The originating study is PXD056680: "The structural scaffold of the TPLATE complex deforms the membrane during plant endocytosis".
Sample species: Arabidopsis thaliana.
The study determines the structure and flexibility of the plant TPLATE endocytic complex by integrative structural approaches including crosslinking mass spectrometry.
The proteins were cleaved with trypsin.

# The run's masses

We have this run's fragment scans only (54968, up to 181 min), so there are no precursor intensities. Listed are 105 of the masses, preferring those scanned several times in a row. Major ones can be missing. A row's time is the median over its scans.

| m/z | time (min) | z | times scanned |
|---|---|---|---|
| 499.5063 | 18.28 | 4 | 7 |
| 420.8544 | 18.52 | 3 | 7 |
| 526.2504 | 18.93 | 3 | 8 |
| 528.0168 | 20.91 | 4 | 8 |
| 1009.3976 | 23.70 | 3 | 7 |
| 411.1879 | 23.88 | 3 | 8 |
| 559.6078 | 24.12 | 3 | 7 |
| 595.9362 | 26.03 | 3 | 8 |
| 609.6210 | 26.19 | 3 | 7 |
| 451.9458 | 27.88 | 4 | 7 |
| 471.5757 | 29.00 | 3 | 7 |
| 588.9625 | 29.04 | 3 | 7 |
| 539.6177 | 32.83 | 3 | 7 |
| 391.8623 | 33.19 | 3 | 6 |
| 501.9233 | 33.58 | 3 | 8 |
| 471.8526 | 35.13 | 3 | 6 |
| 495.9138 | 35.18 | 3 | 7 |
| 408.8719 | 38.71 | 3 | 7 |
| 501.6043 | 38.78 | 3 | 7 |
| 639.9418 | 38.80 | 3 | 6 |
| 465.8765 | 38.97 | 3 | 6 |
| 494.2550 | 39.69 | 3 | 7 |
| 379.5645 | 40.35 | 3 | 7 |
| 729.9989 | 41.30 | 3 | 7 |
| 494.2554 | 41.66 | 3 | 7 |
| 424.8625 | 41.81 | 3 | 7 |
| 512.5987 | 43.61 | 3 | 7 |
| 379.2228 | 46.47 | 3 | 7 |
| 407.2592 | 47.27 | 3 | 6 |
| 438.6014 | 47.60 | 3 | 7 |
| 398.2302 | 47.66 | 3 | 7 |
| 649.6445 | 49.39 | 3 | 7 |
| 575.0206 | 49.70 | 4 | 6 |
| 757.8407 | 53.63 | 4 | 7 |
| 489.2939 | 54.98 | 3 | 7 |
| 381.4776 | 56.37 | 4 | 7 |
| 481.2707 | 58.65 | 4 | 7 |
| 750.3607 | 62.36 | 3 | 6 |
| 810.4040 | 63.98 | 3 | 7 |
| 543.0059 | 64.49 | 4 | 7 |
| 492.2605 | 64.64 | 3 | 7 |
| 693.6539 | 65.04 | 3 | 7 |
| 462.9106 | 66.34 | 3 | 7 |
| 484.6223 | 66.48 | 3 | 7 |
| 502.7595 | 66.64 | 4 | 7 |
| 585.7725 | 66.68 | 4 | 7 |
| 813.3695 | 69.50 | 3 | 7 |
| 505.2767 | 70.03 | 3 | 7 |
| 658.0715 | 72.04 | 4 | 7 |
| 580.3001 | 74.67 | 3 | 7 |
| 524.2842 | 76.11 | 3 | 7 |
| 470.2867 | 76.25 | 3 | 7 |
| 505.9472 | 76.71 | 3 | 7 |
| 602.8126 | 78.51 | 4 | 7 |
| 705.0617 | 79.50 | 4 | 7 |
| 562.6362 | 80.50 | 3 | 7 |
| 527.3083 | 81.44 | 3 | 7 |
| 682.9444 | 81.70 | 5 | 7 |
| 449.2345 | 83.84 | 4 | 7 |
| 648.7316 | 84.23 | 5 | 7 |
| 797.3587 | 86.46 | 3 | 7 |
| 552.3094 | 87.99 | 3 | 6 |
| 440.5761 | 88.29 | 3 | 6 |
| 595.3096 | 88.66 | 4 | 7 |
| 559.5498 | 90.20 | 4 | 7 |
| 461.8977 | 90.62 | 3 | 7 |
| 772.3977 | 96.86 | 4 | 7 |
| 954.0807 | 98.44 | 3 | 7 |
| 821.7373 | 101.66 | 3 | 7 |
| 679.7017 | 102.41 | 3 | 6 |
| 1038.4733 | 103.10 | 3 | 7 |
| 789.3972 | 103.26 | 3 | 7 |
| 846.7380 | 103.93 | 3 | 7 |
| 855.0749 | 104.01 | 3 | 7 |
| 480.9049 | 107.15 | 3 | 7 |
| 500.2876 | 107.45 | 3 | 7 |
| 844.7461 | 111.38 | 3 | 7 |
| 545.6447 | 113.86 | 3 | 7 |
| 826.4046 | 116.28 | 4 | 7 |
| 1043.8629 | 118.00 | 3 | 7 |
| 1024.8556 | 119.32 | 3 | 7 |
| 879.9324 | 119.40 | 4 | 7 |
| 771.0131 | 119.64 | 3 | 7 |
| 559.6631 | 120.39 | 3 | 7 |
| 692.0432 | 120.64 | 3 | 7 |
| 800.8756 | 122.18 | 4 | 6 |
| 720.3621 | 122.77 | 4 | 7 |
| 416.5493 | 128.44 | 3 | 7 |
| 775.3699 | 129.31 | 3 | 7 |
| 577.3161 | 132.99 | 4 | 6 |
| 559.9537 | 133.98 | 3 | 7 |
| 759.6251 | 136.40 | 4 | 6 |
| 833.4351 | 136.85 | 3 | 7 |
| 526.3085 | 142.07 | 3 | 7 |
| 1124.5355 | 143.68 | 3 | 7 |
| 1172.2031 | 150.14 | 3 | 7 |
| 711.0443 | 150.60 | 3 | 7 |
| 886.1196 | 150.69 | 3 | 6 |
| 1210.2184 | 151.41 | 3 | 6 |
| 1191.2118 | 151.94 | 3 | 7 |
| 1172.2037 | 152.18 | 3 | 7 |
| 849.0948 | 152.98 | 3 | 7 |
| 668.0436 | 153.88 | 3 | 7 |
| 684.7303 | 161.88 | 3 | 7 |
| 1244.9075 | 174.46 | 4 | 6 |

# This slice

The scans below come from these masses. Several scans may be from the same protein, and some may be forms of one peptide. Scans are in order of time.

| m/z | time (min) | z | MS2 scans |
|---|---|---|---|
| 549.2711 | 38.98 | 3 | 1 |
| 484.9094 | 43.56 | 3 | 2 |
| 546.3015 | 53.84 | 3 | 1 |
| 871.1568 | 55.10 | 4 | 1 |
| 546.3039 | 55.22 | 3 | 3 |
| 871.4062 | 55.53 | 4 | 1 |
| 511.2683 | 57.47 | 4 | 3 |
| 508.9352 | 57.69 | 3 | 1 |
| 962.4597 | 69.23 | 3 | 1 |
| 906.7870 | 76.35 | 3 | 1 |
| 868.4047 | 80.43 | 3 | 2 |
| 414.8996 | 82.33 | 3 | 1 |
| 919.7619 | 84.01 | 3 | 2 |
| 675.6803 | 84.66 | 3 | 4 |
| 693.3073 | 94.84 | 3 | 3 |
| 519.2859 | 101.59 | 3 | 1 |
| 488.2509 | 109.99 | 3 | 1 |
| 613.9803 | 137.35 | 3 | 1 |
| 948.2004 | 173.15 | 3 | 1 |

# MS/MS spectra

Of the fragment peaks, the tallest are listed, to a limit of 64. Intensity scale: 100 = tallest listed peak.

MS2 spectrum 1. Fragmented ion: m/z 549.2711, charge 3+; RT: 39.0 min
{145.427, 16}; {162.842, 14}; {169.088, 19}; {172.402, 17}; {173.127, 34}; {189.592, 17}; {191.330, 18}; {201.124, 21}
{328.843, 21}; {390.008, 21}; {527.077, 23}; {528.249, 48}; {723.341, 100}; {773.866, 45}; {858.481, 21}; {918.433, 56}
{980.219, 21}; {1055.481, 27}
Annotation: 918.433 = y8, 1055.481 = y9, 528.249 = y9^2+, 723.341 = y13^2+, 773.866 = y14^2+, 201.124 = b2, 173.127 = a2
ID: VTYGGIHGAYYTSTR
Posterior probability: 90%
Other possibilities: none

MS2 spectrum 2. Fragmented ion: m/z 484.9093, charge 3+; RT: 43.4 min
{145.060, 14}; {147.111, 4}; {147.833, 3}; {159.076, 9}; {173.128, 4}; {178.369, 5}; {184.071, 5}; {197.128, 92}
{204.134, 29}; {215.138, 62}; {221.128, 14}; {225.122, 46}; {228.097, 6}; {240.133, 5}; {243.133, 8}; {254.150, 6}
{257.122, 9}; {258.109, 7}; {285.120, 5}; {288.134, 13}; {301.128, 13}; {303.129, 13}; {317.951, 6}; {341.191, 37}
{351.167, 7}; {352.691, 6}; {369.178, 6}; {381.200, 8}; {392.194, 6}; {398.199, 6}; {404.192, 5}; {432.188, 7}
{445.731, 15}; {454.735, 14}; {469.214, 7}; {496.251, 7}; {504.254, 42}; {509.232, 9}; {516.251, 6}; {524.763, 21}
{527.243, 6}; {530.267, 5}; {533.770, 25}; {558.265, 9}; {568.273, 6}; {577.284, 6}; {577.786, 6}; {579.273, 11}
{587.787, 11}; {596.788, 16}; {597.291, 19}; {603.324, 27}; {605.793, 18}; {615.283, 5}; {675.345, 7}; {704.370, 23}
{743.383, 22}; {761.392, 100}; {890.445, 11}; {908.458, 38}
Annotation: 147.111 = y1, 204.134 = y2, 341.191 = y3, 504.254 = y4, 603.324 = y5, 704.370 = y6, 352.691 = y6^2+, 761.392 = y7, 381.200 = y7^2+, 908.458 = y8, 454.735 = y8^2+, 533.770 = y10^2+, 577.284 = y11^2+, 605.793 = y12^2+, 243.133 = b2, 743.383 = y7-H2O, 890.445 = y8-H2O, 445.731 = y8-H2O^2+, 496.251 = y9-H2O^2+, 524.763 = y10-H2O^2+, 568.273 = y11-H2O^2+, 596.788 = y12-H2O^2+, 225.122 = b2-H2O, 369.178 = b4-H2O, 527.243 = b6-H2O, 215.138 = a2, 145.060 = int(GS), 159.076 = int(GT), 301.128 = int(YH), 303.129 = int(GSGT), 577.786 = y11^2+ iso1, 597.291 = y12-H2O^2+ iso1
ID: ELGSGTFGTVYHGK
Posterior probability: 99%
Other possibilities: none

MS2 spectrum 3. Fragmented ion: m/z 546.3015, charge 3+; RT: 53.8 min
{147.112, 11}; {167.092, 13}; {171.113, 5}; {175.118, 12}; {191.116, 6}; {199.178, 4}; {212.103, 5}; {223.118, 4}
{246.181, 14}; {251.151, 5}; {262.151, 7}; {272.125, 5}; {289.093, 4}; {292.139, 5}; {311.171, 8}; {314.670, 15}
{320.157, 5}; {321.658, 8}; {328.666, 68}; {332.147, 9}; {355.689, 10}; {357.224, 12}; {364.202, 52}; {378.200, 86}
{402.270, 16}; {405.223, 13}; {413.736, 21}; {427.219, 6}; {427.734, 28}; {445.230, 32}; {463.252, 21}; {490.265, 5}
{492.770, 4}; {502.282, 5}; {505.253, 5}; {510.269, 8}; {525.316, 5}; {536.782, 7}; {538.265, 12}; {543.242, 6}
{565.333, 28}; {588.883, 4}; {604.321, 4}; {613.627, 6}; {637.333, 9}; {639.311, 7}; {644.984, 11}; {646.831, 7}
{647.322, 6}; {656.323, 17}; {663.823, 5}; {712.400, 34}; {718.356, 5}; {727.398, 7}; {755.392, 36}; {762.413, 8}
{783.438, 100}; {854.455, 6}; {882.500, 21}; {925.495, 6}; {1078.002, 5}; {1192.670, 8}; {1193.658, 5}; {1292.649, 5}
Annotation: 147.112 = y1, 246.181 = y2, 402.270 = y4, 565.333 = y5, 712.400 = y6, 783.438 = y7, 882.500 = y8, 1192.670 = y11, 762.413 = y13^2+, 251.151 = b2, 445.230 = b3, 223.118 = b3^2+, 656.323 = b5, 328.666 = b5^2+, 755.392 = b6, 378.200 = b6^2+, 854.455 = b7, 427.734 = b7^2+, 925.495 = b8, 463.252 = b8^2+, 536.782 = b9^2+, 1292.649 = b11, 646.831 = b11^2+, 427.219 = b3-H2O, 727.398 = a6, 171.113 = int(VA), 212.103 = int(PN), 292.139 = int(H[+57.0215]P), 311.171 = int(PNV), 320.157 = int(YGV), 332.147 = int(HH[+57.0215]), 505.253 = int(H[+57.0215]PNV), 543.242 = int(HH[+57.0215]PN)
ID: LHH[+57.0215]PNVVAFYGVVK
Posterior probability: 75%
Other possibilities: LH[+57.0215]HPNVVAFYGVVK (5%)

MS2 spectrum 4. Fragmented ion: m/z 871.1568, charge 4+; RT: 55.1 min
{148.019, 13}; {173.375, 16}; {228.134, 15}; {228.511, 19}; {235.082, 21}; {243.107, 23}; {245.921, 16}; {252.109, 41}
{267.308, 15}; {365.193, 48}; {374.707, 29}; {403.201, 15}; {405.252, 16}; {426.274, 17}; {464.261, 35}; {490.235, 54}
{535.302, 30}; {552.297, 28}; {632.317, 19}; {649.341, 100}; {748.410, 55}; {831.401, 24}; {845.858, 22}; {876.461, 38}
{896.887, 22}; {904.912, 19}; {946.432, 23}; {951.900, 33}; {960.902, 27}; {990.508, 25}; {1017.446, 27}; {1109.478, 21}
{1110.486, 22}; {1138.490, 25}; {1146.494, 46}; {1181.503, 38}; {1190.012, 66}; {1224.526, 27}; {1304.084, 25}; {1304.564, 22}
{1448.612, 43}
Annotation: 403.201 = y4, 490.235 = y5, 831.401 = y8, 946.432 = y9, 1224.526 = y11, 1448.612 = y13, 845.858 = y15^2+, 960.902 = y17^2+, 1017.446 = y18^2+, 1146.494 = y21^2+, 1190.012 = y22^2+, 252.109 = b2, 365.193 = b3, 464.261 = b4, 535.302 = b5, 649.341 = b6, 748.410 = b7, 374.707 = b7^2+, 876.461 = b8, 990.508 = b9, 552.297 = b10^2+, 951.900 = y17-H2O^2+, 1181.503 = y22-NH3^2+, 235.082 = b2-NH3, 632.317 = b6-NH3, 228.134 = int(VQ), 243.107 = int(QN)
ID: NHLVANVQNLSGSNIETNQSHDYDNNISNGGR
Posterior probability: 99%
Other possibilities: none

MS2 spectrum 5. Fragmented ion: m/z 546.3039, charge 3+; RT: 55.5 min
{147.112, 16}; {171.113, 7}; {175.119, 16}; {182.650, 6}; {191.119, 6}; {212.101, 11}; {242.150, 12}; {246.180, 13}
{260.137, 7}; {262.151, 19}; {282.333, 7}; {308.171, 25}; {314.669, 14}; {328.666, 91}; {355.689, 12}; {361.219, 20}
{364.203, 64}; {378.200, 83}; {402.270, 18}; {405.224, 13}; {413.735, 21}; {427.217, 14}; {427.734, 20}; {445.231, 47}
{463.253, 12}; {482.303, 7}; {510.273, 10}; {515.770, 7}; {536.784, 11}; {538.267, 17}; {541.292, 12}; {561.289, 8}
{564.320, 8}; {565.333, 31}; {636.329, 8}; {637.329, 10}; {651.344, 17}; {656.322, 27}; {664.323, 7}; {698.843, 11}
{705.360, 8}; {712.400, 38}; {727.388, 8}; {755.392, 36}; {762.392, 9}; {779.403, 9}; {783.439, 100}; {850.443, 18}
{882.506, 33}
Annotation: 147.112 = y1, 246.180 = y2, 402.270 = y4, 565.333 = y5, 712.400 = y6, 783.439 = y7, 882.506 = y8, 171.113 = b1, 308.171 = b2, 445.231 = b3, 656.322 = b5, 328.666 = b5^2+, 755.392 = b6, 378.200 = b6^2+, 427.734 = b7^2+, 463.253 = b8^2+, 536.784 = b9^2+, 427.217 = b3-H2O, 212.101 = int(PN)
ID: [+57.0215]-LHHPNVVAFYGVVK
Posterior probability: 65%
Other possibilities: LH[+57.0215]HPNVVAFYGVVK (20%)

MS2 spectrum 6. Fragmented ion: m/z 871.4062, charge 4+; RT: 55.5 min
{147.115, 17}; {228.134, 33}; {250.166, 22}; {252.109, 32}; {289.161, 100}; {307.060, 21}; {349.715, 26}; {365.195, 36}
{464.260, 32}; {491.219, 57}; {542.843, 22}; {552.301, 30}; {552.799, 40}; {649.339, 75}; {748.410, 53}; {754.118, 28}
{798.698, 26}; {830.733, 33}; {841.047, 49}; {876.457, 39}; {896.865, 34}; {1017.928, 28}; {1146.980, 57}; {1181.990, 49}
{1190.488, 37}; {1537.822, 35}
Against scan 4, the neutral mass is about 1.00 Da heavier. Shared peaks include scan 4's b2, b3, b4, b6, b7, b8 and b10^2+. Moved by the same mass, divided by the ion's charge: that scan's y18^2+ to 1017.928, y21^2+ to 1146.980, y22^2+ to 1190.488.
Annotation: 289.161 = y3, 491.219 = y5, 896.865 = y16^2+, 1017.928 = y18^2+, 1146.980 = y21^2+, 1190.488 = y22^2+, 252.109 = b2, 365.195 = b3, 464.260 = b4, 649.339 = b6, 748.410 = b7, 876.457 = b8, 552.301 = b10^2+, 1181.990 = y22-NH3^2+, 228.134 = int(VQ), 552.799 = b10^2+ iso1
ID: NHLVANVQNLSGSNIETNQSHDYDNNISN[+0.9840]GGR
Posterior probability: 90%
Other possibilities: none

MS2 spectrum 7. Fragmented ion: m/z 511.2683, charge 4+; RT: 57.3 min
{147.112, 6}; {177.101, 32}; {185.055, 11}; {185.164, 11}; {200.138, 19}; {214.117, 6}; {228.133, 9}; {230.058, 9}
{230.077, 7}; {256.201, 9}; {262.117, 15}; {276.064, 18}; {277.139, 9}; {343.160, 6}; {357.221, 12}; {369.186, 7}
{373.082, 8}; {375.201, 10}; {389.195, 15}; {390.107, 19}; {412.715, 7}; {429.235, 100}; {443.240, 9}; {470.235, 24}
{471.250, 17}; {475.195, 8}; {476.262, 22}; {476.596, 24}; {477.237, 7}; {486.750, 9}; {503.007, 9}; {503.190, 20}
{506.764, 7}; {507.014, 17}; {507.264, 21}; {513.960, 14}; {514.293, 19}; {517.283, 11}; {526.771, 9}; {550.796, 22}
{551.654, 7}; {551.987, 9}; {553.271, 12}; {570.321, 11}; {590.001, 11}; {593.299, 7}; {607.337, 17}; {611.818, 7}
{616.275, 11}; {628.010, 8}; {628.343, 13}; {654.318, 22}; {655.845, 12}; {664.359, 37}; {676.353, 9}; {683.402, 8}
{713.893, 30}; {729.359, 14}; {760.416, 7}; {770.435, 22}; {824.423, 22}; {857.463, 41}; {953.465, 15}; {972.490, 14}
Annotation: 147.112 = y1, 517.283 = y4, 760.416 = y6, 857.463 = y7, 429.235 = y7^2+, 972.490 = y8, 486.750 = y8^2+, 550.796 = y9^2+, 607.337 = y10^2+, 664.359 = y11^2+, 443.240 = y11^3+, 713.893 = y12^2+, 476.262 = y12^3+, 770.435 = y13^2+, 513.960 = y13^3+, 551.654 = y14^3+, 628.010 = y16^3+, 276.064 = b2, 390.107 = b3, 503.190 = b4, 616.275 = b5, 593.299 = b10^2+, 655.845 = y11-NH3^2+, 373.082 = b3-NH3, 475.195 = a4, 506.764 = precursor-H2O^4+, 507.014 = precursor-NH3^4+, 200.138 = int(NL-CO), 214.117 = int(VN), 228.133 = int(NL), 230.077 = int(DN), 343.160 = int(DNL), 476.596 = y12^3+ iso1, 507.264 = precursor-NH3^4+ iso1, 514.293 = y13^3+ iso1, 551.987 = y14^3+ iso1, 628.343 = y16^3+ iso1
ID: C[+57.0215]DNLLVNLKDPSRPIC[+57.0215]K
Posterior probability: 99%
Other possibilities: none

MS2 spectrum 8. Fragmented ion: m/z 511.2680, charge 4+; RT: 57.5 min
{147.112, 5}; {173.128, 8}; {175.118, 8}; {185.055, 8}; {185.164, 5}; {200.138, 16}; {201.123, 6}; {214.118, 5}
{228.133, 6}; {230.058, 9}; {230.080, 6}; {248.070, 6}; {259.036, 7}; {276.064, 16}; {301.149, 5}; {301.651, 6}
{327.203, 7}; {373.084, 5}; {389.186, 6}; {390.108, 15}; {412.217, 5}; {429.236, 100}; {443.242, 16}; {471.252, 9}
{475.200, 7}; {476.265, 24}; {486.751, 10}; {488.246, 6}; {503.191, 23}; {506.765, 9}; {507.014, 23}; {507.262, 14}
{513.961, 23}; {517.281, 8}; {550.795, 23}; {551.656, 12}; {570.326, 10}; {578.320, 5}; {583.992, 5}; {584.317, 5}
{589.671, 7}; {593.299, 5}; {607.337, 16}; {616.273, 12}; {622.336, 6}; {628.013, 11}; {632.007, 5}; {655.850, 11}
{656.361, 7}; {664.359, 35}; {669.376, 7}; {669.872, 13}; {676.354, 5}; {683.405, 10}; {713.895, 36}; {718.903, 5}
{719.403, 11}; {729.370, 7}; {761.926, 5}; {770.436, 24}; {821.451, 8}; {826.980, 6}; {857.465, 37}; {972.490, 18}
The same precursor as scan 7 and at about the same time. Recurring here: that scan's y11^2+, y11^3+, y12^2+, y12^3+, y13^2+, y13^3+, y14^3+ and y16^3+.
Annotation: 147.112 = y1, 517.281 = y4, 857.465 = y7, 429.236 = y7^2+, 972.490 = y8, 486.751 = y8^2+, 550.795 = y9^2+, 607.337 = y10^2+, 664.359 = y11^2+, 443.242 = y11^3+, 713.895 = y12^2+, 476.265 = y12^3+, 770.436 = y13^2+, 513.961 = y13^3+, 826.980 = y14^2+, 551.656 = y14^3+, 589.671 = y15^3+, 628.013 = y16^3+, 276.064 = b2, 390.108 = b3, 503.191 = b4, 616.273 = b5, 593.299 = b10^2+, 656.361 = y5-NH3, 655.850 = y11-NH3^2+, 761.926 = y13-NH3^2+, 373.084 = b3-NH3, 248.070 = a2, 506.765 = precursor-H2O^4+, 507.014 = precursor-NH3^4+, 200.138 = int(NL-CO), 214.118 = int(VN), 228.133 = int(NL), 327.203 = int(LVN), 471.252 = int(NLKD), 507.262 = precursor-NH3^4+ iso1
ID: C[+57.0215]DNLLVNLKDPSRPIC[+57.0215]K
Posterior probability: 99%
Other possibilities: none

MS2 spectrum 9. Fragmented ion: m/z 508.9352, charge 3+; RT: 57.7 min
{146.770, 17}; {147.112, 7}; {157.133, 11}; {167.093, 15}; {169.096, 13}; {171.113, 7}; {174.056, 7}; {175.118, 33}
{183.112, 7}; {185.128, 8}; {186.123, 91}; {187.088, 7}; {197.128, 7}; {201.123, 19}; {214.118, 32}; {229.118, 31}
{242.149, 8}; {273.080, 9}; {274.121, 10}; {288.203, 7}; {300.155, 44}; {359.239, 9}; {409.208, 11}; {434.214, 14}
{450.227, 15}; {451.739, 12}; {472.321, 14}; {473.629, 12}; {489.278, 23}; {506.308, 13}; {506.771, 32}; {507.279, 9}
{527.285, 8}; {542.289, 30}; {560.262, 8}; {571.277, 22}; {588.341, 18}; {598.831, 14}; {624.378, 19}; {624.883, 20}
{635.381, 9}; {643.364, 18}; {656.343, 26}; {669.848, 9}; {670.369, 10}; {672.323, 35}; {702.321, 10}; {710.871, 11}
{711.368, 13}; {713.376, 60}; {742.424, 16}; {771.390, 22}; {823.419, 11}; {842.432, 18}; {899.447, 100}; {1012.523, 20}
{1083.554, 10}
Annotation: 175.118 = y1, 434.214 = y3, 571.277 = y4, 672.323 = y5, 771.390 = y6, 842.432 = y7, 899.447 = y8, 450.227 = y8^2+, 1012.523 = y9, 506.771 = y9^2+, 1083.554 = y10, 542.289 = y10^2+, 598.831 = y11^2+, 656.343 = y12^2+, 214.118 = b2, 186.123 = a2, 157.133 = int(LA-CO), 171.113 = int(IG), 183.112 = int(VT-H2O), 185.128 = int(LA), 201.123 = int(VT), 229.118 = int(DL), 242.149 = int(AIG), 300.155 = int(DLA)
ID: NVDLAIGAVTHC[+57.0215]VR
Posterior probability: 99%
Other possibilities: none

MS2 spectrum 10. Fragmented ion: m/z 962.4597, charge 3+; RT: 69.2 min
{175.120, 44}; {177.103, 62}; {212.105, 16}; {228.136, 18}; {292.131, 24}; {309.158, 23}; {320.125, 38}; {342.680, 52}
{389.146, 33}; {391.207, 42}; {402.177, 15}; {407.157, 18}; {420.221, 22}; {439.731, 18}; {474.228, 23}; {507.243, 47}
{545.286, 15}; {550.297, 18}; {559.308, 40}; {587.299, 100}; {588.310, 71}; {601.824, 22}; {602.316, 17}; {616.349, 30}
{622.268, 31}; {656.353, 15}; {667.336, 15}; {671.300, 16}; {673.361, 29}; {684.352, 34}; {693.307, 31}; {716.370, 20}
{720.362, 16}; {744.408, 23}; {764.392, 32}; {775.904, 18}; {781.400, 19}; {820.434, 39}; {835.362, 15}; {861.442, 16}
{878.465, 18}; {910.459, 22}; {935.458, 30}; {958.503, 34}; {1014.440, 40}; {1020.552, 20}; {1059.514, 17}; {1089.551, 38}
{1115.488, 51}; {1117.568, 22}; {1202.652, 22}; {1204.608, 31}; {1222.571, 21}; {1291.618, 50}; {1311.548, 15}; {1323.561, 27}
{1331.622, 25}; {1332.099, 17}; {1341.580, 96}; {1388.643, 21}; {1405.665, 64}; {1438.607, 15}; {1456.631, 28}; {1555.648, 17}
Annotation: 507.243 = y5, 622.268 = y6, 693.307 = y7, 1014.440 = y10, 1115.488 = y11, 1341.580 = y13, 671.300 = y13^2+, 1456.631 = y14, 1555.648 = y15, 587.299 = b6, 684.352 = b7, 342.680 = b7^2+, 781.400 = b8, 391.207 = b8^2+, 878.465 = b9, 439.731 = b9^2+, 1089.551 = b11, 545.286 = b11^2+, 1202.652 = b12, 601.824 = b12^2+, 1323.561 = y13-H2O, 1438.607 = y14-H2O, 667.336 = b7-NH3, 861.442 = b9-NH3, 764.392 = b15-NH3^2+, 559.308 = a6, 656.353 = a7, 212.105 = int(PN), 228.136 = int(NL), 309.158 = int(PPN), 407.157 = int(YADG), 550.297 = int(PPNLQ), 616.349 = int(PPPPNL)
ID: KGGAC[+57.0215]IPPPPNLQVDPETGTYADGSTDK
Posterior probability: 99%
Other possibilities: none

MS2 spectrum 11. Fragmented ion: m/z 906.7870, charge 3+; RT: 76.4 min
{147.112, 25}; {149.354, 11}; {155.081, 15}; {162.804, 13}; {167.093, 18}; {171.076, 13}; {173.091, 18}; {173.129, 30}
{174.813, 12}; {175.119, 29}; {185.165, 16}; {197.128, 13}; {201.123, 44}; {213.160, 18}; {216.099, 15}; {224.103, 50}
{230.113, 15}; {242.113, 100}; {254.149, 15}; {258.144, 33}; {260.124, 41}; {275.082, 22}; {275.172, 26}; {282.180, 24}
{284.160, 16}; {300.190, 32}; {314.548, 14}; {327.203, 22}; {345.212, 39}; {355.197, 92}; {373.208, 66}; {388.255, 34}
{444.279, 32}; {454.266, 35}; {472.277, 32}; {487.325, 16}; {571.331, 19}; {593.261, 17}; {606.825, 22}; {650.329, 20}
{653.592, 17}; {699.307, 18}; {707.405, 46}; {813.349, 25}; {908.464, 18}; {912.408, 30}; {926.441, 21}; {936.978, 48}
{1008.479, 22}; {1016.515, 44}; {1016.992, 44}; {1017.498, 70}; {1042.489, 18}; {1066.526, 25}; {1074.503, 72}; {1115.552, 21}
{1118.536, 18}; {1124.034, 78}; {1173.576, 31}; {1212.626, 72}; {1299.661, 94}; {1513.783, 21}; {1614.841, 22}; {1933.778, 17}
Annotation: 147.112 = y1, 275.172 = y2, 388.255 = y3, 487.325 = y4, 707.405 = y6, 1016.515 = y8, 1212.626 = y10, 606.825 = y10^2+, 1299.661 = y11, 650.329 = y11^2+, 1513.783 = y13, 1614.841 = y14, 908.464 = y17^2+, 936.978 = y18^2+, 1016.992 = y19^2+, 1074.503 = y20^2+, 1124.034 = y21^2+, 1173.576 = y22^2+, 173.091 = b2, 260.124 = b3, 373.208 = b4, 472.277 = b5, 258.144 = y2-NH3, 1008.479 = y19-NH3^2+, 155.081 = b2-H2O, 242.113 = b3-H2O, 355.197 = b4-H2O, 454.266 = b5-H2O, 345.212 = a4, 444.279 = a5, 173.129 = int(SL-CO), 185.165 = int(LV-CO), 197.128 = int(PV), 201.123 = int(SL), 213.160 = int(LV), 275.082 = int(C[+57.0215]GG), 282.180 = int(SLV-H2O), 284.160 = int(SPV), 300.190 = int(SLV), 1017.498 = y19^2+ iso1
ID: ATSLVVDC[+57.0215]GGGSTTISPVH[+57.0215]DGYVLQK
Posterior probability: 65%
Other possibilities: ATSLVVDC[+57.0215]GGGSTTISPVHD[+57.0215]GYVLQK (5%)

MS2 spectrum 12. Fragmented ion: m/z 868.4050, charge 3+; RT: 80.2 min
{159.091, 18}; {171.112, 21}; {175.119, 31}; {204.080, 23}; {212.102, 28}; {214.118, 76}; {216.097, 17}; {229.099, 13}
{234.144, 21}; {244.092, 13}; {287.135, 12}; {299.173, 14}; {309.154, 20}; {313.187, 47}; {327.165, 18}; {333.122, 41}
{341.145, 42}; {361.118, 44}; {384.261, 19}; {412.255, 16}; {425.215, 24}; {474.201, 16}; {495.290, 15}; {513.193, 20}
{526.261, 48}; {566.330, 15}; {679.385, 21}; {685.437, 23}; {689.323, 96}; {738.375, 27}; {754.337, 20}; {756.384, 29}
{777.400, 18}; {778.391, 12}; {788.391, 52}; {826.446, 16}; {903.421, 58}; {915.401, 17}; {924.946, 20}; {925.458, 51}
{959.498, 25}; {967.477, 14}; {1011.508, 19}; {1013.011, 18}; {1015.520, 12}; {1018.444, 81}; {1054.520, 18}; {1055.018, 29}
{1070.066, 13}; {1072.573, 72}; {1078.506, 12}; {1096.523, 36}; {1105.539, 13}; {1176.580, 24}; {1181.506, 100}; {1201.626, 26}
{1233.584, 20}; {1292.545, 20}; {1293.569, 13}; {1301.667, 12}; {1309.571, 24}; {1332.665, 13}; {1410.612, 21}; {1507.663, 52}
Annotation: 175.119 = y1, 425.215 = y3, 526.261 = y4, 689.323 = y5, 788.391 = y6, 903.421 = y7, 1018.444 = y8, 1181.506 = y9, 1309.571 = y10, 1410.612 = y11, 1507.663 = y12, 754.337 = y12^2+, 171.112 = b2, 412.255 = b5, 756.384 = b8, 967.477 = b10, 1096.523 = b11, 1292.545 = y10-NH3, 915.401 = y15-H2O^2+, 495.290 = b6-H2O, 566.330 = b7-H2O, 738.375 = b8-H2O, 1078.506 = b11-H2O, 384.261 = a5, 212.102 = int(PN), 216.097 = int(AD[+57.0215]-CO), 244.092 = int(AD[+57.0215]), 299.173 = int(GLGA), 309.154 = int(PTQ-H2O), 327.165 = int(PTQ), 341.145 = int(AD[+57.0215]P), 513.193 = int(D[+57.0215]PNE)
ID: LGLGATAD[+57.0215]PNEPTQYDDVYTSYR
Posterior probability: 75%
Other possibilities: none

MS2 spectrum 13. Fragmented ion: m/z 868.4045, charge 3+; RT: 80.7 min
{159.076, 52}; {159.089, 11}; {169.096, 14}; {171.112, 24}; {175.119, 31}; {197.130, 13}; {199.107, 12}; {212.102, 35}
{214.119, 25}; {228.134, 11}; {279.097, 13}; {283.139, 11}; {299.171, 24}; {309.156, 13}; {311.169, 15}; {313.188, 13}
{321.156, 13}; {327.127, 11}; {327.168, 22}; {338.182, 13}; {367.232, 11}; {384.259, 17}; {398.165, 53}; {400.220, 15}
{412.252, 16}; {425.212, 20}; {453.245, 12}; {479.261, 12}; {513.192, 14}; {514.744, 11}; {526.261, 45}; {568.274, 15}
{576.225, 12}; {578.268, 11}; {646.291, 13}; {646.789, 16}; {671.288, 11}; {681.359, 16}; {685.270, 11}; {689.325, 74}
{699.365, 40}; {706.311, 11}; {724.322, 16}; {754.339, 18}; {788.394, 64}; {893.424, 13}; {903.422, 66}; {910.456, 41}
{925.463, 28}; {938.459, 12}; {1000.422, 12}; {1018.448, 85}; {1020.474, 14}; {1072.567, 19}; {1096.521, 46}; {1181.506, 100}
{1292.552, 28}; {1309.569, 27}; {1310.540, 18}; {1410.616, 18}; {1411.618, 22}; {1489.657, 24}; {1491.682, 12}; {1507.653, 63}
Annotation: no ion series assigned
ID: none found

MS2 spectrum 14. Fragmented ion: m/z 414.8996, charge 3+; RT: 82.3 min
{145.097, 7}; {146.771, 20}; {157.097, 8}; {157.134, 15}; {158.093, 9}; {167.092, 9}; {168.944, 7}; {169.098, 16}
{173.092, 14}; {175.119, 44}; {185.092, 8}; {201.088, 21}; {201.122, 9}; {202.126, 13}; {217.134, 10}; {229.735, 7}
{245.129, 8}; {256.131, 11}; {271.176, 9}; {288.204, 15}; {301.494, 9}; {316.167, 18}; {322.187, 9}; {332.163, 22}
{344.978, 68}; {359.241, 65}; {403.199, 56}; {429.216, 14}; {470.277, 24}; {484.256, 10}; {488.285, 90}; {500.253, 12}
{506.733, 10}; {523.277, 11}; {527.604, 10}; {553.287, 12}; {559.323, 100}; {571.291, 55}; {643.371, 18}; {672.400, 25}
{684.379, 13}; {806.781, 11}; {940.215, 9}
Annotation: 175.119 = y1, 288.204 = y2, 359.241 = y3, 488.285 = y4, 559.323 = y5, 672.400 = y6, 185.092 = b2, 332.163 = b3, 403.199 = b4, 500.253 = b5, 571.291 = b6, 684.379 = b7, 158.093 = y1-NH3, 271.176 = y2-NH3, 470.277 = y4-H2O, 157.097 = a2, 169.098 = int(AP), 173.092 = int(AE-CO), 201.088 = int(AE), 217.134 = int(PF-CO), 245.129 = int(PF), 316.167 = int(PFA), 484.256 = int(PFAPA)
ID: SPFAPALAEALR
Posterior probability: 99%
Other possibilities: none

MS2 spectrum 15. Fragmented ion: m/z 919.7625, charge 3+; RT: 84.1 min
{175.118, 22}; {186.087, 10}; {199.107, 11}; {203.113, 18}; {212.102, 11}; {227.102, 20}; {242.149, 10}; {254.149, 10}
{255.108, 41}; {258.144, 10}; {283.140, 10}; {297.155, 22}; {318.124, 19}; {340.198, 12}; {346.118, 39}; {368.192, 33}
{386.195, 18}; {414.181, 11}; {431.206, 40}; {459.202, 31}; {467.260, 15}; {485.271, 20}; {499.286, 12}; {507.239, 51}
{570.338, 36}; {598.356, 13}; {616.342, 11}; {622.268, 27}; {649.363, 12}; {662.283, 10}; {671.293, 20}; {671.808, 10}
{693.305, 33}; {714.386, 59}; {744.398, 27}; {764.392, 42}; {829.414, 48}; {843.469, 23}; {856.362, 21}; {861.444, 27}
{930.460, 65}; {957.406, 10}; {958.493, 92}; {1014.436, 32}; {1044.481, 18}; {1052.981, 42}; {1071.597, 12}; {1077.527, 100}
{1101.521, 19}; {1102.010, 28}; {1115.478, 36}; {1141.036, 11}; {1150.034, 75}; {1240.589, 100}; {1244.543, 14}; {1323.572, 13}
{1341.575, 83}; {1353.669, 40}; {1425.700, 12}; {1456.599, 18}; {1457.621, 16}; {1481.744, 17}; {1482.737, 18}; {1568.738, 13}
Compared with scan 10, this peptide measures about 128.09 Da lighter. The peaks in common include scan 10's y5, y6, y7, y10, y11, y13 and y13^2+. Moved by the same mass: scan 10's b6 to 459.202 (b5 here).
Annotation: 507.239 = y5, 622.268 = y6, 693.305 = y7, 856.362 = y8, 957.406 = y9, 1014.436 = y10, 1115.478 = y11, 1244.543 = y12, 1341.575 = y13, 671.293 = y13^2+, 1456.599 = y14, 1052.981 = y20^2+, 1101.521 = y21^2+, 1150.034 = y22^2+, 186.087 = b3, 346.118 = b4, 459.202 = b5, 1323.572 = y13-H2O, 662.283 = y13-H2O^2+, 1044.481 = y20-NH3^2+, 1141.036 = y22-H2O^2+, 829.414 = b9-H2O, 318.124 = a4, 431.206 = a5, 616.342 = int(PPPPNL), 649.363 = int(PPNLQV)
ID: GGAC[+57.0215]IPPPPNLQVDPETGTYADGSTDK
Posterior probability: 99%
Other possibilities: none

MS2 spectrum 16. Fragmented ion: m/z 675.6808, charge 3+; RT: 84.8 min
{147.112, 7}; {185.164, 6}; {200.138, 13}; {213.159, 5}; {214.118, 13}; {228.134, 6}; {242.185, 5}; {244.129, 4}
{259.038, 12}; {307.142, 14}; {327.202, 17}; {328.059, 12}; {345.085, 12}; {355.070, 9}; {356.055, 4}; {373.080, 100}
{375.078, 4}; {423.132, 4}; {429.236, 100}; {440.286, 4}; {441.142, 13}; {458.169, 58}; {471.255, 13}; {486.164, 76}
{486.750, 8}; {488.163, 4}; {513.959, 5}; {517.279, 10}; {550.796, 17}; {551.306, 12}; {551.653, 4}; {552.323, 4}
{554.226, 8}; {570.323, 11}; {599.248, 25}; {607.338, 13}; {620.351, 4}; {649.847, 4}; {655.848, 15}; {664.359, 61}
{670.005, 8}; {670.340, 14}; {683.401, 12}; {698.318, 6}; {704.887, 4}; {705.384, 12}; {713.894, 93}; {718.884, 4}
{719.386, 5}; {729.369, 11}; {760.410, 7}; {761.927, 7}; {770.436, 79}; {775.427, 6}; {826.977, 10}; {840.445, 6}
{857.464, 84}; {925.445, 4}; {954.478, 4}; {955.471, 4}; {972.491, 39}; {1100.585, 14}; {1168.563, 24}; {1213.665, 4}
Relative to scan 8, the neutral mass is about 17.02 Da lighter. The peaks in common include that scan's y8^2+, y9^2+, y10^2+, y11^2+, y12^2+, y13^2+, y14^2+ and y14^3+. Moved by the same mass: that scan's b2 to 259.038, b3 to 373.080, b4 to 486.164, b5 to 599.248.
Annotation: 147.112 = y1, 307.142 = y2, 517.279 = y4, 760.410 = y6, 857.464 = y7, 429.236 = y7^2+, 972.491 = y8, 486.750 = y8^2+, 1100.585 = y9, 550.796 = y9^2+, 1213.665 = y10, 607.338 = y10^2+, 664.359 = y11^2+, 713.894 = y12^2+, 770.436 = y13^2+, 826.977 = y14^2+, 551.653 = y14^3+, 259.038 = b2, 373.080 = b3, 486.164 = b4, 599.248 = b5, 698.318 = b6, 925.445 = b8, 1168.563 = b10, 840.445 = y7-NH3, 954.478 = y8-H2O, 955.471 = y8-NH3, 655.848 = y11-NH3^2+, 704.887 = y12-H2O^2+, 705.384 = y12-NH3^2+, 761.927 = y13-NH3^2+, 355.070 = b3-H2O, 356.055 = b3-NH3, 345.085 = a3, 458.169 = a4, 670.005 = precursor-NH3^3+, 185.164 = int(LV-CO), 200.138 = int(NL-CO), 213.159 = int(LV), 214.118 = int(VN), 228.134 = int(NL), 242.185 = int(LK), 244.129 = int(KD), 327.202 = int(LVN), 440.286 = int(NLLV), 471.255 = int(NLKD), 670.340 = precursor-NH3^3+ iso1
ID: C[+39.9949]DNLLVNLKDPSRPIC[+57.0215]K
Posterior probability: 75%
Other possibilities: none

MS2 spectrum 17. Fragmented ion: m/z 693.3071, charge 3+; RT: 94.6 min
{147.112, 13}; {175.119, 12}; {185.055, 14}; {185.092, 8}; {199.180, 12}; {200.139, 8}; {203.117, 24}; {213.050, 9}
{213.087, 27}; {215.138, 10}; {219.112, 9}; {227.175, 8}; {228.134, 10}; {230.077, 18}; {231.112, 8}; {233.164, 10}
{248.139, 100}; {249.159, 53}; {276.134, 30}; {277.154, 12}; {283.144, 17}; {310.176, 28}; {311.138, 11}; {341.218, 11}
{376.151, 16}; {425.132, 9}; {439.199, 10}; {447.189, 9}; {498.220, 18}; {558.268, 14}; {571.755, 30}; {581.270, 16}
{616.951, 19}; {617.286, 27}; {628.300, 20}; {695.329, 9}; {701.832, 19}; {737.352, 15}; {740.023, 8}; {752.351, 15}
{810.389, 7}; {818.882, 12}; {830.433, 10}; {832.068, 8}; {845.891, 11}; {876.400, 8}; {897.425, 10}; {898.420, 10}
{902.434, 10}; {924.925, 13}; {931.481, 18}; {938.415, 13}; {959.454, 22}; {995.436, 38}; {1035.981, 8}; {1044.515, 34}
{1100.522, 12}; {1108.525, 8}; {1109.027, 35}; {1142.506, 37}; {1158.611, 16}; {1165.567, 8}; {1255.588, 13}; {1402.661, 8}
Annotation: 175.119 = y1, 558.268 = y4, 695.329 = y5, 752.351 = y6, 938.415 = y8, 995.436 = y9, 498.220 = y9^2+, 1142.506 = y10, 571.755 = y10^2+, 1255.588 = y11, 628.300 = y11^2+, 1402.661 = y12, 701.832 = y12^2+, 737.352 = y13^2+, 818.882 = y14^2+, 876.400 = y15^2+, 924.925 = y16^2+, 616.951 = y16^3+, 230.077 = b2, 213.050 = b2-NH3, 425.132 = b4-NH3, 376.151 = int(PDY), 447.189 = int(PDYA), 617.286 = y16^3+ iso1
ID: DNPDYAFLFGGEGHGYYR
Posterior probability: 99%
Other possibilities: none

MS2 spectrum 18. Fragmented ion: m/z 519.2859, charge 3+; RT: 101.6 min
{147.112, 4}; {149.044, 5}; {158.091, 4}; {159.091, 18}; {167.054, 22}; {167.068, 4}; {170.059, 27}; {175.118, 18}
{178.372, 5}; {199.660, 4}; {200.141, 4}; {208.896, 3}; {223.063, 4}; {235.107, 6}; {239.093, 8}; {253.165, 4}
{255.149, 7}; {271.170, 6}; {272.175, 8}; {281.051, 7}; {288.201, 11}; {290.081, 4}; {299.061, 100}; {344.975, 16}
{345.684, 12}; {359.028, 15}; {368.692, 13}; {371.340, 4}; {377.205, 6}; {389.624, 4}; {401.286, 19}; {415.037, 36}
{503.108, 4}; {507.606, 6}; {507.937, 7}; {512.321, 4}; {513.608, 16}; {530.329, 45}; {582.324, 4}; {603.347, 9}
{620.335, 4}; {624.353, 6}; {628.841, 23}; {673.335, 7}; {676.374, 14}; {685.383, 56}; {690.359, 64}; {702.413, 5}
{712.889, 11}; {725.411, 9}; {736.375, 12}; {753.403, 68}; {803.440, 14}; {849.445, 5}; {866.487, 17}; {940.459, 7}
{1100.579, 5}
Annotation: 175.118 = y1, 288.201 = y2, 401.286 = y3, 530.329 = y4, 690.359 = y5, 345.684 = y5^2+, 803.440 = y6, 1100.579 = y9, 628.841 = y10^2+, 685.383 = y11^2+, 753.403 = b6, 377.205 = b6^2+, 866.487 = b7, 158.091 = y1-NH3, 512.321 = y4-H2O, 673.335 = y5-NH3, 676.374 = y11-H2O^2+, 736.375 = b6-NH3, 368.692 = b6-NH3^2+, 272.175 = a2, 725.411 = a6, 513.608 = precursor-NH3^3+, 290.081 = int(C[+57.0215]E), 159.091 = imm W
ID: WLRPAEIC[+57.0215]EILR
Posterior probability: 99%
Other possibilities: none

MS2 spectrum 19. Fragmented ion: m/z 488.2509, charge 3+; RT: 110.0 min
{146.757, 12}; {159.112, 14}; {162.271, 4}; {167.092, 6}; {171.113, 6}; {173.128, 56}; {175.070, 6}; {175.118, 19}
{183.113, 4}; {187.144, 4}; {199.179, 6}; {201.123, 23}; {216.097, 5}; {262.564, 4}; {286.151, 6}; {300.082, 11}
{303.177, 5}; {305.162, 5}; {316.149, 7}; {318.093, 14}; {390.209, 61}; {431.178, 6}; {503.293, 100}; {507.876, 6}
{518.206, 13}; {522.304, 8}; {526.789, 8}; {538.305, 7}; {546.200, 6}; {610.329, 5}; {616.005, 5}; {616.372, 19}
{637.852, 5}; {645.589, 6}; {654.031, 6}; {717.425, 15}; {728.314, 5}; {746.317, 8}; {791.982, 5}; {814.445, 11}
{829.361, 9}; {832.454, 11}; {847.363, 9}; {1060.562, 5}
Annotation: 175.118 = y1, 303.177 = y2, 390.209 = y3, 503.293 = y4, 616.372 = y5, 717.425 = y6, 832.454 = y7, 1060.562 = y9, 201.123 = b2, 316.149 = b3, 518.206 = b5, 746.317 = b7, 847.363 = b8, 286.151 = y2-NH3, 814.445 = y7-H2O, 183.113 = b2-H2O, 728.314 = b7-H2O, 829.361 = b8-H2O, 173.128 = a2, 216.097 = int(SQ), 300.082 = int(DSD-H2O), 318.093 = int(DSD), 431.178 = int(LDSD)
ID: SLDSDLDTLLSQR
Posterior probability: 99%
Other possibilities: none

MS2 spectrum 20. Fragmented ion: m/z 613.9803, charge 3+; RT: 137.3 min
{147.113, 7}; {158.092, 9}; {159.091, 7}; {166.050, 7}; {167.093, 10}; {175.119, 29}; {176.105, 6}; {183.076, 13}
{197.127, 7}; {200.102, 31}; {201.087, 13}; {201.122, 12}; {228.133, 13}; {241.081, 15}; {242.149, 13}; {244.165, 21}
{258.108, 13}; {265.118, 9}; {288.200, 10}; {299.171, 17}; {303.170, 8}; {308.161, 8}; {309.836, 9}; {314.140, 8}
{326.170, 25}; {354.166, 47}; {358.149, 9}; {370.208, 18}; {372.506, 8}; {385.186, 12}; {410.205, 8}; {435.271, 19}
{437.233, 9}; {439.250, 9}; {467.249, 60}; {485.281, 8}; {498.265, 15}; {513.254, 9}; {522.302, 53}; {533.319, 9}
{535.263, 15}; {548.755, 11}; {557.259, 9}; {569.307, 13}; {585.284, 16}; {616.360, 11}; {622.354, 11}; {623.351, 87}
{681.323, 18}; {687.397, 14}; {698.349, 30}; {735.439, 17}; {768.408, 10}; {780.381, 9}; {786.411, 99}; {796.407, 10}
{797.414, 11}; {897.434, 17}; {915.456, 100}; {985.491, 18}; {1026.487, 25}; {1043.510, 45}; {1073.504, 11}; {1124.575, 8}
Annotation: 175.119 = y1, 288.200 = y2, 435.271 = y3, 522.302 = y4, 623.351 = y5, 786.411 = y6, 915.456 = y7, 1043.510 = y8, 200.102 = b2, 314.140 = b3, 385.186 = b4, 498.265 = b5, 569.307 = b6, 698.349 = b7, 797.414 = b8, 158.092 = y1-NH3, 303.170 = y5-H2O^2+, 768.408 = y6-H2O, 897.434 = y7-H2O, 1026.487 = y8-NH3, 513.254 = y8-H2O^2+, 1124.575 = y9-H2O, 183.076 = b2-NH3, 681.323 = b7-NH3, 780.381 = b8-NH3, 201.087 = int(AE), 228.133 = int(VQ), 258.108 = int(QE), 265.118 = int(YT), 299.171 = int(NAL), 370.208 = int(NALA)
ID: AQNALAEVQEYTSFLR
Posterior probability: 99%
Other possibilities: none

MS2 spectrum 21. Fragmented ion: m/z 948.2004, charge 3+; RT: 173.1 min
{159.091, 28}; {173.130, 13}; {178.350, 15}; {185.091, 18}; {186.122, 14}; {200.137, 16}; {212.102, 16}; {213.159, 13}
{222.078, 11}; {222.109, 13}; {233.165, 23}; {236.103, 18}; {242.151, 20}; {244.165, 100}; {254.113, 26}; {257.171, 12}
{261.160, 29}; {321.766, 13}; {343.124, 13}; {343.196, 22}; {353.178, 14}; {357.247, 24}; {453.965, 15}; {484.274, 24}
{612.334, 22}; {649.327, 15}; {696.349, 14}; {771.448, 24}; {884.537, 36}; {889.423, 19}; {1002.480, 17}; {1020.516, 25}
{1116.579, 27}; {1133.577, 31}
Annotation: 244.165 = y2, 357.247 = y3, 771.448 = y7, 884.537 = y8, 261.160 = b2, 1020.516 = b8, 1133.577 = b9, 889.423 = b7-H2O, 1002.480 = b8-H2O, 233.165 = a2, 185.091 = int(PS), 213.159 = int(VL), 242.151 = int(LQ), 343.196 = int(LQT), 484.274 = int(PSSVL), 612.334 = int(PSSVLQ), 159.091 = imm W
ID: FLETWETLLPSSVLQTILDTVVLPK
Posterior probability: 90%
Other possibilities: none

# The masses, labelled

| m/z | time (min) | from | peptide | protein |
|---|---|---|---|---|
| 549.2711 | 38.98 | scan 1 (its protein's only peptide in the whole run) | VTYGGIHGAYYTSTR | Myeloid leukemia factor (F4IG49) (rests on one peptide) |
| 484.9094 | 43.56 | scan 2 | ELGSGTFGTVYHGK | RAF20 (or a close relative) |
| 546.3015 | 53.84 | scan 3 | LHH[+57.0215]PNVVAFYGVVK (site uncertain) | RAF20 |
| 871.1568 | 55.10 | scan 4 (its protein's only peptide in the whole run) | NHLVANVQNLSGSNIETNQSHDYDNNISNGGR | Homeobox domain-containing protein (A0A178UUZ6) (rests on one peptide) |
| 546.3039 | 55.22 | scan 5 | [+57.0215]-LHHPNVVAFYGVVK (site uncertain) | RAF20 |
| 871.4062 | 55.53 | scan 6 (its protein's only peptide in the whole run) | NHLVANVQNLSGSNIETNQSHDYDNNISN[+0.9840]GGR | Homeobox domain-containing protein (A0A178UUZ6) (rests on one peptide) |
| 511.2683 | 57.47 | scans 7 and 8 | C[+57.0215]DNLLVNLKDPSRPIC[+57.0215]K | RAF20 |
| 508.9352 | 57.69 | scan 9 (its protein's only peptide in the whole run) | NVDLAIGAVTHC[+57.0215]VR | SEC15B (rests on one peptide) |
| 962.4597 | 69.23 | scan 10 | KGGAC[+57.0215]IPPPPNLQVDPETGTYADGSTDK | SWAP1 |
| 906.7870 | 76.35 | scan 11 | ATSLVVDC[+57.0215]GGGSTTISPVH[+57.0215]DGYVLQK (uncertain) | ARP4, if the peptide is right |
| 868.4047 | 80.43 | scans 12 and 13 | LGLGATAD[+57.0215]PNEPTQYDDVYTSYR (uncertain) | SWAP1, if the peptide is right |
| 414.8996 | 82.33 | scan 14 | SPFAPALAEALR | SWAP1 |
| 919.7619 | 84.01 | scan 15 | GGAC[+57.0215]IPPPPNLQVDPETGTYADGSTDK | SWAP1 |
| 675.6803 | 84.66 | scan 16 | C[+39.9949]DNLLVNLKDPSRPIC[+57.0215]K (uncertain) | RAF20, if the peptide is right |
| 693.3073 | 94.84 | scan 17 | DNPDYAFLFGGEGHGYYR | SWAP1 |
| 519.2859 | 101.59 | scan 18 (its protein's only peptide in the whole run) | WLRPAEIC[+57.0215]EILR | CAMTA2 (rests on one peptide) |
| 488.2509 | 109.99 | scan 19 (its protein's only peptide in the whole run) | SLDSDLDTLLSQR | COG4 (rests on one peptide) |
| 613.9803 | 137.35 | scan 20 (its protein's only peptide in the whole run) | AQNALAEVQEYTSFLR | ADT4 (or a close relative) (rests on one peptide) |
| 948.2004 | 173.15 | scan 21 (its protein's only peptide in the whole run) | FLETWETLLPSSVLQTILDTVVLPK | STIPL1 (rests on one peptide) |

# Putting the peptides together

- Scans 2, 3, 5, 7 and 8: 3 peptides of RAF-like serine/threonine-protein kinase 20 (RAF20, Q9SAJ2). These scans cover residues 969-982, 1022-1035 and 1096-1112 of its 1248 residues. 1 of the peptides could also come from a close relative. Scan 16 may belong here too.
- Scans 10, 14, 15 and 17: 4 peptides of SUPPRESSOR-OF-WHITE-APRICOT/SURP RNA-binding domain containing protein 1 (SWAP1, O49570). These scans cover residues 154-171, 300-311 and 576-603 of its 650 residues. Scan 12 may belong here too.